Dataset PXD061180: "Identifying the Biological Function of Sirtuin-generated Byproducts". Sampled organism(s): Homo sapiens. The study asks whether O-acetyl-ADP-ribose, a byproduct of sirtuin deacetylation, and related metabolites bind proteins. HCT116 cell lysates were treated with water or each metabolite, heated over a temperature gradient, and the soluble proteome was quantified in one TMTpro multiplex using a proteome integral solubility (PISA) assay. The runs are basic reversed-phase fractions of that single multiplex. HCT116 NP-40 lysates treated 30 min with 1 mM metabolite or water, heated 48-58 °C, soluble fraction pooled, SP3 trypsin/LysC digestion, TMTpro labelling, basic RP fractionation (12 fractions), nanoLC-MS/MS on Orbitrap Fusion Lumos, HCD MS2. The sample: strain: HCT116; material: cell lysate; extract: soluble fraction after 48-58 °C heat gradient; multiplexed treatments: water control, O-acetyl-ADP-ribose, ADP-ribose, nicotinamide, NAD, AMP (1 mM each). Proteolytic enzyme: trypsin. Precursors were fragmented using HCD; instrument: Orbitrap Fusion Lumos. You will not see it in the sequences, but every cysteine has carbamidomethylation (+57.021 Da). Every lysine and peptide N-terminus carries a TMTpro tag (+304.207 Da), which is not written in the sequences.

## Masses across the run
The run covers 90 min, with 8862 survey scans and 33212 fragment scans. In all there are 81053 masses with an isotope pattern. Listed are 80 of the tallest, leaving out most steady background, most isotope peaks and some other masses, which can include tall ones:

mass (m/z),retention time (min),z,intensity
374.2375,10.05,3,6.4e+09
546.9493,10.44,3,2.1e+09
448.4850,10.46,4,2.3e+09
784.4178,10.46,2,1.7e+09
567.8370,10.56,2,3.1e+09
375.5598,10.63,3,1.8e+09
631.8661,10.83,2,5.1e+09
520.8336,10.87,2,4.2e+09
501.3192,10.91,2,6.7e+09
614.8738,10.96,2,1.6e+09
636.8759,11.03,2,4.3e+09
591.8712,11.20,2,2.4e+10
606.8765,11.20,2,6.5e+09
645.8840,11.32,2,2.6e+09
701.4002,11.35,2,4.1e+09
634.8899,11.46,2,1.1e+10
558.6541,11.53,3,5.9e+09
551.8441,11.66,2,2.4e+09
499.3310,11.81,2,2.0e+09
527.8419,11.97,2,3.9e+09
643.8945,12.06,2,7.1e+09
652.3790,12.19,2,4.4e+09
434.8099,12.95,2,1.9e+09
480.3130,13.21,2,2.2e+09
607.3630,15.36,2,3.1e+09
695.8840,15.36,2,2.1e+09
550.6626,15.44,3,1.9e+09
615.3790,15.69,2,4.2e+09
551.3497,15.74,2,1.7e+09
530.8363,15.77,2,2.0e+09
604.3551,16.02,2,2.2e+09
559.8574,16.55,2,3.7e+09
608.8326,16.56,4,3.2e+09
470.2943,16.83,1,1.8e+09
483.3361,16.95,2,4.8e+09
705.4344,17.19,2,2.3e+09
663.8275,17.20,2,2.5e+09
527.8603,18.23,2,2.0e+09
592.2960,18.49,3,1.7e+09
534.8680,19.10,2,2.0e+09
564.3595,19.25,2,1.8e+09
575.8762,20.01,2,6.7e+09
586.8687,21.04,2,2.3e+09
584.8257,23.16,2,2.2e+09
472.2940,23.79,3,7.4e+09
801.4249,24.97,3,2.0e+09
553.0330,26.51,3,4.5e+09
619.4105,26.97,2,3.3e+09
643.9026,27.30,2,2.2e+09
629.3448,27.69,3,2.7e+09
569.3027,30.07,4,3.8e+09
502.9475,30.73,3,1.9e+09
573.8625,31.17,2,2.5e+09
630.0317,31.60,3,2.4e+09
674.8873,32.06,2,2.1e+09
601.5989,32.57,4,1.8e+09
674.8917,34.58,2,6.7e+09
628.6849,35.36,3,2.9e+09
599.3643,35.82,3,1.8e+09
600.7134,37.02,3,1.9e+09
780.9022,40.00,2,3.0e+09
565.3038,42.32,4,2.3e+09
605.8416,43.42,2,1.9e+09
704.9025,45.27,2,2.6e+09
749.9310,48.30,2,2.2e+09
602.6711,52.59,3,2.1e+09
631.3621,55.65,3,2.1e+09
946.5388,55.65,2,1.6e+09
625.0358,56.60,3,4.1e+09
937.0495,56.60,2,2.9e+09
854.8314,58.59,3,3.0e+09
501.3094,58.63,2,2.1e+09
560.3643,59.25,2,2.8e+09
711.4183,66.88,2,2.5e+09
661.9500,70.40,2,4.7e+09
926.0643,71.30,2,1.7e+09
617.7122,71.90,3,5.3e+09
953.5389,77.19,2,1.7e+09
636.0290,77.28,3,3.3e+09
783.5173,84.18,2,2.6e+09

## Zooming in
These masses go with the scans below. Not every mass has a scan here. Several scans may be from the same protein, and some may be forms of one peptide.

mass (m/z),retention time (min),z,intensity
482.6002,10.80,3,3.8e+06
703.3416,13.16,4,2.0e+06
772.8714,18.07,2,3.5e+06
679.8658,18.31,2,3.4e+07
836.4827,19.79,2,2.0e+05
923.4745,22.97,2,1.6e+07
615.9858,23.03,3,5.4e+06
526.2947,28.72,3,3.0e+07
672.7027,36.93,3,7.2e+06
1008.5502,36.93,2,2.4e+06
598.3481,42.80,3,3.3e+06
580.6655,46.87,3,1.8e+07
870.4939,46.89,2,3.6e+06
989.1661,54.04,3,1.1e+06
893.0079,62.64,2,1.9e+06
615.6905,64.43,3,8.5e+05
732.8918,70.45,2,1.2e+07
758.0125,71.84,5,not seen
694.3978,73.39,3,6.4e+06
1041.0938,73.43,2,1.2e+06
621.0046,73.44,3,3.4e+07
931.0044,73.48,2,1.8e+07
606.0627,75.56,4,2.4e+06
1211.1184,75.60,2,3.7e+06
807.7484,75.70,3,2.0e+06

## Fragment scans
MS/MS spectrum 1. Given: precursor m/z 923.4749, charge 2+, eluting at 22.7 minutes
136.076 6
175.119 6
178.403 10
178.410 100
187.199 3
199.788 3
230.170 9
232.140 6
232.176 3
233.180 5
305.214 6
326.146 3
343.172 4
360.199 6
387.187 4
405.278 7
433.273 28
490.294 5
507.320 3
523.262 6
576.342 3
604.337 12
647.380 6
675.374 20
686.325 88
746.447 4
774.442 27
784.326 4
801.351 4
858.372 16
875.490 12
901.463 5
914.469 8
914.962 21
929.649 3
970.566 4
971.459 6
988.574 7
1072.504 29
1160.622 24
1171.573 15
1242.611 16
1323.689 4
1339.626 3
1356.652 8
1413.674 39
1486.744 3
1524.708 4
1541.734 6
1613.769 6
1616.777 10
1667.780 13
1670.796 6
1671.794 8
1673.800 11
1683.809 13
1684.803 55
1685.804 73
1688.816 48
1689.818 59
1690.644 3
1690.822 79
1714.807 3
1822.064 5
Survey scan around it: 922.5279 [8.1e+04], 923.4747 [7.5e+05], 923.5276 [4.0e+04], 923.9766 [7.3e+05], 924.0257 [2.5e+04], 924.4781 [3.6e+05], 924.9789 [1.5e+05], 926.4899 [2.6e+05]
Proposed sequence: QGNAVTLGDYYQGR
Match probability: 0.99
Identified fragments: y1 175.119, y2 232.140, y3 360.199, y4 523.262, y5 686.325, y6 801.351, y7 858.372, y8 971.459, y9 1072.504, y10 1171.573, y11 1242.611, y12 1356.652, y13 1413.674, b1 433.273, b2 490.294, b3 604.337, b4 675.374, b5 774.442, b6 875.490, b7 988.574, b9 1160.622, b10 1323.689, b11 1486.744, y3-NH3 343.172, y6-NH3 784.326, y12-NH3 1339.626, b7-H2O 970.566, a1 405.278, a3 576.342, a4 647.380, a5 746.447, precursor-H2O++ 914.469, precursor-NH3++ 914.962, int TLGD 387.187, immonium Y 136.076, intact tag 305.214

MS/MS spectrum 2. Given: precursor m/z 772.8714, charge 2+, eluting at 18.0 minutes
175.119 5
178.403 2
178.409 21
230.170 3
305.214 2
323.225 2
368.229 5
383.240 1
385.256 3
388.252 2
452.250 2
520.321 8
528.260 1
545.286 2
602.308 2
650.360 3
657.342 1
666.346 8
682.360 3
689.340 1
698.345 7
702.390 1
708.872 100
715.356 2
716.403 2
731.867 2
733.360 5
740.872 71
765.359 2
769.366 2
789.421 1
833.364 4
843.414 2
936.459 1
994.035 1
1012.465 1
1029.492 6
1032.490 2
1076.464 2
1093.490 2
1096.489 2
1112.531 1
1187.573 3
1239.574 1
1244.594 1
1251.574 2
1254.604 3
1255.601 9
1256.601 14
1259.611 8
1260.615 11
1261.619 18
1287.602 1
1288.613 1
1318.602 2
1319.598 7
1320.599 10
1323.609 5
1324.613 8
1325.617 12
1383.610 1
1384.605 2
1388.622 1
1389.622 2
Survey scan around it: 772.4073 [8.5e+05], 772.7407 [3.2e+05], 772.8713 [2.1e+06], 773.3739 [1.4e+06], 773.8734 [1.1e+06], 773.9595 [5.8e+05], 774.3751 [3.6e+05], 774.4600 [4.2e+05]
Proposed sequence: M[+15.9949]WQSM[+15.9949]CPLR
Match probability: 0.90
Identified fragments: y1 175.119, y3 385.256, y4 545.286, y8 1093.490, b1 452.250, y3-NH3 368.229, y4-NH3 528.260, y6-CH4SO 715.356, y7-CH4SO 843.414, y8-CH4SO 1029.492, y8-NH3 1076.464, b3-CH4SO 702.390, b4-CH4SO 789.421, b5-CH4SO 936.459, b6-CH4SO 1096.489, precursor-CH4SO++ 740.872, intact tag 305.214

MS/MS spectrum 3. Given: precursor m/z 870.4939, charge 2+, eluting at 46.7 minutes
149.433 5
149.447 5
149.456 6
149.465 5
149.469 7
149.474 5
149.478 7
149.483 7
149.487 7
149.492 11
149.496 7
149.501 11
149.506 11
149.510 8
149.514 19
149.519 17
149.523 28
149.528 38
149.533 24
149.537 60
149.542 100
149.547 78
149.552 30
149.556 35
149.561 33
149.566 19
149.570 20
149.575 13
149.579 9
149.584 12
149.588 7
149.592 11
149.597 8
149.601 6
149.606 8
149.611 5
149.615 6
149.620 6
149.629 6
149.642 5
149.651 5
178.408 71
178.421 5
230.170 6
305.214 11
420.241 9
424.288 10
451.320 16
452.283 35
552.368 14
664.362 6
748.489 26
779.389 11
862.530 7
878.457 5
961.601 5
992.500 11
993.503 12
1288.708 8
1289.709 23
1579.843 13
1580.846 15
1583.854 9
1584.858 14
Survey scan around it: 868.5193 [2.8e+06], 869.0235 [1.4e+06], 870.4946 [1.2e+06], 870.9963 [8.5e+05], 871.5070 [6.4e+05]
Proposed sequence: FPDDVNPVTK
Match probability: 0.90
Identified fragments: y1 451.320, y2 552.368, y4 748.489, y5 862.530, y6 961.601, y9 1288.708, b1 452.283, b3 664.362, b4 779.389, b5 878.457, b6 992.500, a1 424.288, intact tag 305.214, b6 13C 993.503

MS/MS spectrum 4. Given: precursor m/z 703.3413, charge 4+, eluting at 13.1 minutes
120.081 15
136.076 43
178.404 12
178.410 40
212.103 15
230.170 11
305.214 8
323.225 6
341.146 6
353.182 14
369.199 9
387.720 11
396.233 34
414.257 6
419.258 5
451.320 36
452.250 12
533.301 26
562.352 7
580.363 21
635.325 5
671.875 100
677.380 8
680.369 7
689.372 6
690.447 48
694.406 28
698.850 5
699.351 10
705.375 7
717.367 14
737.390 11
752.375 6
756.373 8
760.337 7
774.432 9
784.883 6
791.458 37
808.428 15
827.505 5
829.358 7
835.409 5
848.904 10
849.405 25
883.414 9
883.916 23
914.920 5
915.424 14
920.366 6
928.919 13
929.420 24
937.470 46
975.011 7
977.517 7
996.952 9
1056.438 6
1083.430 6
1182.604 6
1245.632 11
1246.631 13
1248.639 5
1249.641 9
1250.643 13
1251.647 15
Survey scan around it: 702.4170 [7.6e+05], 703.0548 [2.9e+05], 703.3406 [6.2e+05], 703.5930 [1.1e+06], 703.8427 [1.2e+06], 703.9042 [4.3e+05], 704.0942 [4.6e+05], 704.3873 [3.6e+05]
Proposed sequence: NNFGAEPPHQNGECYPNEK
Match probability: 0.99
Identified fragments: y1 451.320, y2 580.363, y3 694.406, y4 791.458, y4++ 396.233, b1 419.258, b2 533.301, b3 680.369, b4 737.390, b5 808.428, b6 937.470, b10++ 698.850, b13++ 848.904, b14++ 928.919, y2-H2O 562.352, y3-NH3 677.380, y4-NH3 774.432, y4-NH3++ 387.720, int PN 212.103, int PNE 341.146, immonium F 120.081, immonium Y 136.076, intact tag 305.214, b14++ 13C 929.420

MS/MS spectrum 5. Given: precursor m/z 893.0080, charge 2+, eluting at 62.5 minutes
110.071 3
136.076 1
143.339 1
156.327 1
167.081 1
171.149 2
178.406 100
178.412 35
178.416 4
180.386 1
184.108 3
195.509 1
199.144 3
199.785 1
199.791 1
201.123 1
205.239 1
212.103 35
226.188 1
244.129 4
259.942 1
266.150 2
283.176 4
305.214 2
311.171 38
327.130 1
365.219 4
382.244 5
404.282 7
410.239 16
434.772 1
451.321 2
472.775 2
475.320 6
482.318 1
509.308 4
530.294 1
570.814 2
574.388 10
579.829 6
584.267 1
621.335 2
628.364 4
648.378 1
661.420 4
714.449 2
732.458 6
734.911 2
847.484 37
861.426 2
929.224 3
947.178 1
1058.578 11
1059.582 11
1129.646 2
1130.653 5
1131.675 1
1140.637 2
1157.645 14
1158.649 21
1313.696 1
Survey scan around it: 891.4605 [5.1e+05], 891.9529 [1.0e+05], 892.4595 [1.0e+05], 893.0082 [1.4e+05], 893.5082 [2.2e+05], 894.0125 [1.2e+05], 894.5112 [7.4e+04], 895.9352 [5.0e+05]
Proposed sequence: VAVSADPNVPNVVVT
Match probability: 0.99
Identified fragments: y6 628.364, b1 404.282, b2 475.320, b3 574.388, b4 661.420, b5 732.458, b6 847.484, b8 1058.578, b9 1157.645, y2-H2O 201.123, b5-H2O 714.449, a9 1129.646, int PNV 311.171, int DPN 327.130, int VPNV 410.239, int PNVVV 509.308, int PNVPNV 621.335, intact tag 305.214, b8 13C 1059.582

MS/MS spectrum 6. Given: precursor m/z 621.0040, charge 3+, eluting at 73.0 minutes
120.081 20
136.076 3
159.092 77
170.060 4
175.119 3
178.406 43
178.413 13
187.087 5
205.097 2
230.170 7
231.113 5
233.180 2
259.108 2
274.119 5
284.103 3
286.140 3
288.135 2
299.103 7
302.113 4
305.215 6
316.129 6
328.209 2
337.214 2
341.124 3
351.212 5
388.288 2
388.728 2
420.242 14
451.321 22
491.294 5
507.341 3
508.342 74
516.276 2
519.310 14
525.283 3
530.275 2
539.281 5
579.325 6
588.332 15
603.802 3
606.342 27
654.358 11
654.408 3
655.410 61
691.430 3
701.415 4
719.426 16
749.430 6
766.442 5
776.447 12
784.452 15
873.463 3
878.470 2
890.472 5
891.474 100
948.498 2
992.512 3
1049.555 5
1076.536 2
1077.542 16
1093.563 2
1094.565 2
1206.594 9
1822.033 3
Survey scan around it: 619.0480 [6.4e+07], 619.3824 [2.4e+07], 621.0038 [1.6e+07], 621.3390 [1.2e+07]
Proposed sequence: DVSLGDWEFGK
Match probability: 0.99
Identified fragments: y1 451.321, y2 508.342, y3 655.410, y3++ 328.209, y4 784.452, b1 420.242, b2 519.310, b3 606.342, b4 719.426, b5 776.447, b6 891.474, b8 1206.594, y4-H2O 766.442, b3-H2O 588.332, b4-H2O 701.415, b6-H2O 873.463, a4 691.430, int FG 205.097, int DW-CO 274.119, int LGD 286.140, int WE-CO 288.135, int DW 302.113, int WE 316.129, immonium F 120.081, immonium W 159.092, intact tag 305.215

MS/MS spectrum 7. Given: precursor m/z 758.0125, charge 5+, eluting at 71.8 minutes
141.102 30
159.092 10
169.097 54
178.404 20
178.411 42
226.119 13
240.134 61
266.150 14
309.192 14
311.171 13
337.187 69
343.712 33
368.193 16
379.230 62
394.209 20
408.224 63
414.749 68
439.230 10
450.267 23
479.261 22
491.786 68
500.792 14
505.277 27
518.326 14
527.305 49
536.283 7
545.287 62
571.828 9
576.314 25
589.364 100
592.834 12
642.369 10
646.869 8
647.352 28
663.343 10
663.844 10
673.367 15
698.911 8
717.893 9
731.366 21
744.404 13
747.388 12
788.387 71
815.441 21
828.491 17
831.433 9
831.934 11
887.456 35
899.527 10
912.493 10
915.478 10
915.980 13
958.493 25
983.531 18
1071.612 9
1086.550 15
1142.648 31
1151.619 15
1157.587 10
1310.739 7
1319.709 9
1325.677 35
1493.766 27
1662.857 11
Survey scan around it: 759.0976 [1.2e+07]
Proposed sequence: not identified

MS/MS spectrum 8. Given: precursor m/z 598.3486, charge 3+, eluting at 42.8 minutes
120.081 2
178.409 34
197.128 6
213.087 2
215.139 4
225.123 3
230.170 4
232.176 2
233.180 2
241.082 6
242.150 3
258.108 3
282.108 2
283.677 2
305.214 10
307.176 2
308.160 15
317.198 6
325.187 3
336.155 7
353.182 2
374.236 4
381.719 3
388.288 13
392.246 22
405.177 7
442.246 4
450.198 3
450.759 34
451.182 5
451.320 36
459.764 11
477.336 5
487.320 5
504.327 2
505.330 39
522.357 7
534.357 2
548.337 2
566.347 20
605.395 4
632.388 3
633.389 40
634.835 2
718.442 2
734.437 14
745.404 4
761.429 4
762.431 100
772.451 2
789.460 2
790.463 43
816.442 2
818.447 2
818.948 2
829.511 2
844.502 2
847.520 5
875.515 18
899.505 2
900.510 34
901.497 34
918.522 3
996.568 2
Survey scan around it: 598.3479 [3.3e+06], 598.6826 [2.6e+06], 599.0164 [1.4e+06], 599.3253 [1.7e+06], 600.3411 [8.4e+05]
Proposed sequence: SIQEIQE[-18.0106]LDK
Match probability: 0.85
Identified fragments: y1 451.320, y2 566.347, y2++ 283.677, y4 790.463, y5 918.522, y5++ 459.764, b1 392.246, b2 505.330, b3 633.389, b4 762.431, b5 875.515, y2-H2O 548.337, y4-H2O 772.451, y5-H2O 900.510, y5-NH3 901.497, y5-H2O++ 450.759, b2-H2O 487.320, b4-NH3 745.404, a2 477.336, a3 605.395, a4 734.437, a5 847.520, int E[-18.0106]L-CO 197.128, int E[-18.0106]L 225.123, int IQ 242.150, int QE 258.108, int IQE[-18.0106] 353.182, intact tag 305.214

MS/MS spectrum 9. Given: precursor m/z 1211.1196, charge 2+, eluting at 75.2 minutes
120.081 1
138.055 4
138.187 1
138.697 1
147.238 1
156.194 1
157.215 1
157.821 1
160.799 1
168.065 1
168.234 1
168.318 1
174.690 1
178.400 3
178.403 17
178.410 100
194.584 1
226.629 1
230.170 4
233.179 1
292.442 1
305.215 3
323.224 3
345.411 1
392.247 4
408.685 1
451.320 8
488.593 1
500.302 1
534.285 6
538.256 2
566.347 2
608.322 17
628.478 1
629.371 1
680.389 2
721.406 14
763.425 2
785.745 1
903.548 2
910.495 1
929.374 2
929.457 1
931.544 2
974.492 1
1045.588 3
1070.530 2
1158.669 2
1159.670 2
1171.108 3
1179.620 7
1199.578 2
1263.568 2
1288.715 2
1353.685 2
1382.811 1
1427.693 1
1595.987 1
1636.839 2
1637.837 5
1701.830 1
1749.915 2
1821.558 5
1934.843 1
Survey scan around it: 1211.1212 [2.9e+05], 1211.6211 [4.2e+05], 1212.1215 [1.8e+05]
Proposed sequence: STDLPLNIECFM[+15.9949]NDK
Match probability: 0.99
Identified fragments: y1 451.320, y2 566.347, y3 680.389, y5 974.492, y7 1263.568, b1 392.247, b3 608.322, b4 721.406, b6 931.544, b7 1045.588, b8 1158.669, y4-CH4SO 763.425, y5-CH4SO 910.495, y6-CH4SO 1070.530, y11-CH4SO 1636.839, y12-CH4SO 1749.915, a6 903.548, immonium F 120.081, intact tag 305.215, b8 13C 1159.670, y11-CH4SO 13C 1637.837

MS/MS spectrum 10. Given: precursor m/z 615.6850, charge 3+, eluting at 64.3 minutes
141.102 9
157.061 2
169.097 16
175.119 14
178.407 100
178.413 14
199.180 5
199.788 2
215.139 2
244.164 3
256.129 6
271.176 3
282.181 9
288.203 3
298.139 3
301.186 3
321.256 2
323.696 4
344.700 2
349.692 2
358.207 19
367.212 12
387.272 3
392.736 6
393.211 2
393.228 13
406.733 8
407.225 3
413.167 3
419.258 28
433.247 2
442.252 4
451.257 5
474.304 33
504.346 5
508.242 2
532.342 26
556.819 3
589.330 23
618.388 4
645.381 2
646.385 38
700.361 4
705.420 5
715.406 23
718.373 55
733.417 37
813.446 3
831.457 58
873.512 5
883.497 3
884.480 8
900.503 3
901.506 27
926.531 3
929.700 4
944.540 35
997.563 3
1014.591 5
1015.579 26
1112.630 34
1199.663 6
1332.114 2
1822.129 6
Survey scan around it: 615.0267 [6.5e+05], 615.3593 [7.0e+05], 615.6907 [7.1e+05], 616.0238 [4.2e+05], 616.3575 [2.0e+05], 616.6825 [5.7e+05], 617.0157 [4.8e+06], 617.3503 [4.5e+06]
Proposed sequence: NLNSPALLEDSVIR
Match probability: 0.99
Identified fragments: y1 175.119, y2 288.203, y3 387.272, y4 474.304, y5 589.330, y6 718.373, y7 831.457, y8 944.540, y9 1015.579, y10 1112.630, y10++ 556.819, y11 1199.663, b1 419.258, b2 532.342, b3 646.385, b4 733.417, b6 901.506, b7 1014.591, y2-NH3 271.176, y6-H2O 700.361, y7-H2O++ 407.225, y8-H2O 926.531, b4-H2O 715.406, b5-NH3 813.446, b6-H2O 883.497, b6-NH3 884.480, b7-NH3 997.563, a2 504.346, a3 618.388, a4 705.420, a6 873.512, int PA-CO 141.102, int PA 169.097, int SPA 256.129, int PAL 282.181

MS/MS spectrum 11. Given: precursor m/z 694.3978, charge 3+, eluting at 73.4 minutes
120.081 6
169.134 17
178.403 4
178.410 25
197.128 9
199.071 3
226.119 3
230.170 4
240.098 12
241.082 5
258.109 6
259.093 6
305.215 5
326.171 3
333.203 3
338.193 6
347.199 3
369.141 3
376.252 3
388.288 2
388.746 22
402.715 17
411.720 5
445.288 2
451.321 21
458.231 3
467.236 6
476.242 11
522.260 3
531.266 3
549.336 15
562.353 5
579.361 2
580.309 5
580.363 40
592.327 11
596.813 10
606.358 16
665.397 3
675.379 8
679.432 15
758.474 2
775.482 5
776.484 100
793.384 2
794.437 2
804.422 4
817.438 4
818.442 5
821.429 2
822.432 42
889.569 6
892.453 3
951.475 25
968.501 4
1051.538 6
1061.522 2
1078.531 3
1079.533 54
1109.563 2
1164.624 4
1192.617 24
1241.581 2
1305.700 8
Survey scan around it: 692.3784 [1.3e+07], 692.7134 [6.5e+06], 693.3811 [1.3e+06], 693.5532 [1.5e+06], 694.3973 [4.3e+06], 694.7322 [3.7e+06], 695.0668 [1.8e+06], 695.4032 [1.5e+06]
Proposed sequence: PFGSEEQLLPVEK
Match probability: 0.99
Identified fragments: y1 451.321, y2 580.363, y3 679.432, y4 776.484, y4++ 388.746, y5 889.569, y5++ 445.288, b2 549.336, b3 606.358, b5 822.432, b6 951.475, b7 1079.533, b8 1192.617, b9 1305.700, y2-H2O 562.353, y4-H2O 758.474, b4-H2O 675.379, b5-H2O 804.422, b7-H2O 1061.522, a5 794.437, a7 1051.538, a8 1164.624, int PV-CO 169.134, int PV 197.128, int EQ-H2O 240.098, int EE-H2O 241.082, int EQ 258.109, int EE 259.093, int PVE 326.171, immonium F 120.081, intact tag 305.215

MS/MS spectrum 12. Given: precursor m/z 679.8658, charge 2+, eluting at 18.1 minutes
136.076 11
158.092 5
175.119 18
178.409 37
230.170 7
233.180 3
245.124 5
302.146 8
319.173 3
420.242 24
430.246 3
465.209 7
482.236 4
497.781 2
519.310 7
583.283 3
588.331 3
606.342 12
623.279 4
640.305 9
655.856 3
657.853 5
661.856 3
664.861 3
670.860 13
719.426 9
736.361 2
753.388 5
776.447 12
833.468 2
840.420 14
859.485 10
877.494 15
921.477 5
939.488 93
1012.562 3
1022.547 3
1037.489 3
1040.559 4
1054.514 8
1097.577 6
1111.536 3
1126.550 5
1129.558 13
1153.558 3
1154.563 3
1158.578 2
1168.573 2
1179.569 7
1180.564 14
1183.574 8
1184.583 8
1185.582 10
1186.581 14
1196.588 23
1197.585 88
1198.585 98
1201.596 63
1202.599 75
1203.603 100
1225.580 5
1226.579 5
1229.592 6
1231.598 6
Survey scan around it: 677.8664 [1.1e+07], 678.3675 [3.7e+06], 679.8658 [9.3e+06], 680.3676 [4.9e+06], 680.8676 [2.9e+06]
Proposed sequence: DVSLGTYGSR
Match probability: 0.99
Identified fragments: y1 175.119, y3 319.173, y4 482.236, y5 583.283, y6 640.305, y7 753.388, y8 840.420, y9 939.488, b1 420.242, b2 519.310, b3 606.342, b4 719.426, b5 776.447, b6 877.494, b7 1040.559, b8 1097.577, y1-NH3 158.092, y2-NH3 245.124, y3-NH3 302.146, y4-NH3 465.209, y6-NH3 623.279, y7-NH3 736.361, y9-H2O 921.477, b3-H2O 588.331, b6-H2O 859.485, b7-H2O 1022.547, a7 1012.562, precursor-H2O++ 670.860, immonium Y 136.076

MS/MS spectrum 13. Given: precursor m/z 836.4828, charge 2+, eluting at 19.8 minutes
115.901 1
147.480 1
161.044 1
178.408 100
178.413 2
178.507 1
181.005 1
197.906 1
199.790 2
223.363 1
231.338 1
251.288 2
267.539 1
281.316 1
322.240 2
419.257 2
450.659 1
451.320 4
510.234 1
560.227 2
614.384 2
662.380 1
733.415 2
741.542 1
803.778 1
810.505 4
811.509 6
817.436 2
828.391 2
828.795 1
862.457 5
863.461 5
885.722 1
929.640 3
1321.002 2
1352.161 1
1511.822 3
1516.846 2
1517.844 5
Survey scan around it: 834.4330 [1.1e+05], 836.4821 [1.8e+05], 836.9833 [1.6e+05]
Proposed sequence: NSGVAEPVYK
Match probability: 0.90
Identified fragments: y1 451.320, y2 614.384, y4 810.505, b1 419.257, b4 662.380, b5 733.415, b6 862.457, b6 13C 863.461

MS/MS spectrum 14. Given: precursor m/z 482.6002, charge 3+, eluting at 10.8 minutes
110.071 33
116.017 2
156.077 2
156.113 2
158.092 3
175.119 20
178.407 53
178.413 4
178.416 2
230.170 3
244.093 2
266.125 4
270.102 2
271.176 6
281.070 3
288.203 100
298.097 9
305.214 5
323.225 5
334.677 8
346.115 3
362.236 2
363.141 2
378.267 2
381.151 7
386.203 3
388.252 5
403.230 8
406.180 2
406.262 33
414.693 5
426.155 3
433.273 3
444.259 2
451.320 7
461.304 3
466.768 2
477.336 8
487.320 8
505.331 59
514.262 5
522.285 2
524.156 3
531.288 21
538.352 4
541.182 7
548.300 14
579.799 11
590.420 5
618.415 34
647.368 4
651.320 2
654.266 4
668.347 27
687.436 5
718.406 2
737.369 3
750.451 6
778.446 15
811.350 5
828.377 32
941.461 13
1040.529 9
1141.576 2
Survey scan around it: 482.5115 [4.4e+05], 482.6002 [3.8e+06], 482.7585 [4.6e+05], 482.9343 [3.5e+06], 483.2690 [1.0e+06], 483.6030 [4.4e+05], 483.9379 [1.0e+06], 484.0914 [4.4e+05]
Proposed sequence: TVICHQDIR
Match probability: 0.99
Identified fragments: y1 175.119, y2 288.203, y3 403.230, y4 531.288, y5 668.347, y5++ 334.677, y6 828.377, y6++ 414.693, y7 941.461, y8 1040.529, b1 406.262, b2 505.331, b3 618.415, b4 778.446, b6++ 522.285, b7++ 579.799, y1-NH3 158.092, y2-NH3 271.176, y3-NH3 386.203, y4-NH3 514.262, y5-NH3 651.320, y6-NH3 811.350, y6-NH3++ 406.180, b2-H2O 487.320, a1 378.267, a2 477.336, a3 590.420, a4 750.451, int QD 244.093, int HQ 266.125, int CH-CO 270.102, int CH 298.097, int HQD 381.151, int CHQ 426.155, int CHQD 541.182, immonium H 110.071, intact tag 305.214

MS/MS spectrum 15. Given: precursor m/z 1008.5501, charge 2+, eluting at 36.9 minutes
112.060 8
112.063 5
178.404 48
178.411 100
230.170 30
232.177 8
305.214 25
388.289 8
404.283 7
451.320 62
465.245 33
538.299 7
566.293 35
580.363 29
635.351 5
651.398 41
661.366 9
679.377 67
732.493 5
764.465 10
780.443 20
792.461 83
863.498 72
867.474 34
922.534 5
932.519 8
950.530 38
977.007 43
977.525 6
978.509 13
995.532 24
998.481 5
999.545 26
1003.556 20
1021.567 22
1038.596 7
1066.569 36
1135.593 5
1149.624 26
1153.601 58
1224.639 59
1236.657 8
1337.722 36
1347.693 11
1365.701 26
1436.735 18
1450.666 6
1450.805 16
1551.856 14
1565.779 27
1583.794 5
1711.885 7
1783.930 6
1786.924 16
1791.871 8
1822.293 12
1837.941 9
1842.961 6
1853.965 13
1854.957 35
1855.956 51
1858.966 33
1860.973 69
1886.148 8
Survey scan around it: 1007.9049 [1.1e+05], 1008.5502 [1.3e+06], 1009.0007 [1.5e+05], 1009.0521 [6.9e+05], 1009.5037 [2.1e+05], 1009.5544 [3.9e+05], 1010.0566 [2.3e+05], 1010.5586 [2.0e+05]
Proposed sequence: CTLLASAQSEAEK
Match probability: 0.99
Identified fragments: y1 451.320, y2 580.363, y3 651.398, y4 780.443, y5 867.474, y6 995.532, y7 1066.569, y8 1153.601, y9 1224.639, y10 1337.722, y11 1450.805, y12 1551.856, b1 465.245, b2 566.293, b3 679.377, b4 792.461, b5 863.498, b6 950.530, b7 1021.567, b8 1149.624, b9 1236.657, b10 1365.701, b11 1436.735, b12 1565.779, y6-H2O 977.525, y6-NH3 978.509, y8-H2O 1135.593, b3-H2O 661.366, b6-H2O 932.519, b7-H2O 1003.556, b10-H2O 1347.693, a2 538.299, a4 764.465, a6 922.534, precursor-H2O++ 999.545, intact tag 305.214

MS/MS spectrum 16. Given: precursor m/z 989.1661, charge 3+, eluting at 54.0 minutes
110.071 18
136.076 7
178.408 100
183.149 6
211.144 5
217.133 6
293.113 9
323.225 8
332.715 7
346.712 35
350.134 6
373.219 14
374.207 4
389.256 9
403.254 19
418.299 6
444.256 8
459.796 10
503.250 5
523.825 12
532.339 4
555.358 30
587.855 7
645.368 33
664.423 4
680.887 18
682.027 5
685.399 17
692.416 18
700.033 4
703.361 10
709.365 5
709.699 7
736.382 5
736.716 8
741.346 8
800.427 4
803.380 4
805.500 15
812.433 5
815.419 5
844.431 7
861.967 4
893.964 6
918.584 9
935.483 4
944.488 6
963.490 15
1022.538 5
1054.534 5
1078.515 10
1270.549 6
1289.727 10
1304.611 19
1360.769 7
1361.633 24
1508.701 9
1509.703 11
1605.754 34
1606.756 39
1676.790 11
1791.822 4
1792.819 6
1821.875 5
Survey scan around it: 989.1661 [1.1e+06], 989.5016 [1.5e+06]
Proposed sequence: LHHILQQDAPFGPEDYDQLAPTR
Match probability: 0.90
Identified fragments: y3 373.219, y4 444.256, y6 685.399, y7 800.427, y8 963.490, y9 1078.515, y11 1304.611, y12 1361.633, y13 1508.701, y14 1605.754, y14++ 803.380, y15 1676.790, y16 1791.822, b1 418.299, b2 555.358, b3 692.416, b3++ 346.712, b4 805.500, b4++ 403.254, b5 918.584, b5++ 459.796, b6++ 523.825, b7++ 587.855, b8 1289.727, b8++ 645.368, b9 1360.769, b9++ 680.887, a3 664.423, immonium H 110.071, immonium Y 136.076, y13 13C 1509.703, y14 13C 1606.756, y16 13C 1792.819

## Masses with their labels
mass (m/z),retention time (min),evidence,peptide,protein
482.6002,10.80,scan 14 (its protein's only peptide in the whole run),TVICHQDIR,R3HCC1 (rests on one peptide)
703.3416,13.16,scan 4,NNFGAEPPHQNGECYPNEK,HSPH1
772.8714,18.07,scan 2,M[+15.9949]WQSM[+15.9949]CPLR,SNRNP200
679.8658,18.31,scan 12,DVSLGTYGSR,TNKS1BP1
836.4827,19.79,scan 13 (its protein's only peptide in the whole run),NSGVAEPVYK,MARF1 (rests on one peptide)
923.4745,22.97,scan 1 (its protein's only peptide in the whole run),QGNAVTLGDYYQGR,LSR (rests on one peptide)
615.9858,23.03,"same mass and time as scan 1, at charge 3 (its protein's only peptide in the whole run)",QGNAVTLGDYYQGR,LSR (rests on one peptide)
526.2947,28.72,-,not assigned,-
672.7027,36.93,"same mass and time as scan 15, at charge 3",CTLLASAQSEAEK,SNRNP200
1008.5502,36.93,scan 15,CTLLASAQSEAEK,SNRNP200
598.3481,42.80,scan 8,SIQEIQE[-18.0106]LDK,ARHGDIA
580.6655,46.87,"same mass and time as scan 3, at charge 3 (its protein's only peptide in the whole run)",FPDDVNPVTK,SDHAF4 (rests on one peptide)
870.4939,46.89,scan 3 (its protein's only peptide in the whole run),FPDDVNPVTK,SDHAF4 (rests on one peptide)
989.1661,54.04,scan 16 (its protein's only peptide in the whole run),LHHILQQDAPFGPEDYDQLAPTR,PPIP5K1 (rests on one peptide)
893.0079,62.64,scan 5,VAVSADPNVPNVVVT,ARHGDIA
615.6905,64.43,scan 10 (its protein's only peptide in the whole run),NLNSPALLEDSVIR,PIGG (rests on one peptide)
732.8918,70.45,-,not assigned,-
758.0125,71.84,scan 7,not assigned,-
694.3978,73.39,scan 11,PFGSEEQLLPVEK,SNRNP200
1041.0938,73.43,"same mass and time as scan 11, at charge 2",PFGSEEQLLPVEK,SNRNP200
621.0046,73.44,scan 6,DVSLGDWEFGK,TNKS1BP1
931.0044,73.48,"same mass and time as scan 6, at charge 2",DVSLGDWEFGK,TNKS1BP1
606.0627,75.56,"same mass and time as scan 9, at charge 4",STDLPLNIECFM[+15.9949]NDK,HSPH1
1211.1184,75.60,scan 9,STDLPLNIECFM[+15.9949]NDK,HSPH1
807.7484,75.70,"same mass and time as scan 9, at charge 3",STDLPLNIECFM[+15.9949]NDK,HSPH1

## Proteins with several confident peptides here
- Scans 2, 11 and 15: 3 peptides of U5 small nuclear ribonucleoprotein 200 kDa helicase (SNRNP200, O75643). These scans cover residues 331-343, 454-466 and 1122-1130 of its 2136 residues.
- Scans 4 and 9: 2 peptides of Heat shock protein 105 kDa (HSPH1, Q92598). These scans cover residues 281-295 and 832-850 of its 858 residues.
- Scans 5 and 8: 2 peptides of Rho GDP-dissociation inhibitor 1 (ARHGDIA, P52565). These scans cover residues 34-43 and 59-73 of its 204 residues.
- Scans 6 and 12: 2 peptides of 182 kDa tankyrase-1-binding protein (TNKS1BP1, Q9C0C2). These scans cover residues 880-890 and 934-943 of its 1729 residues.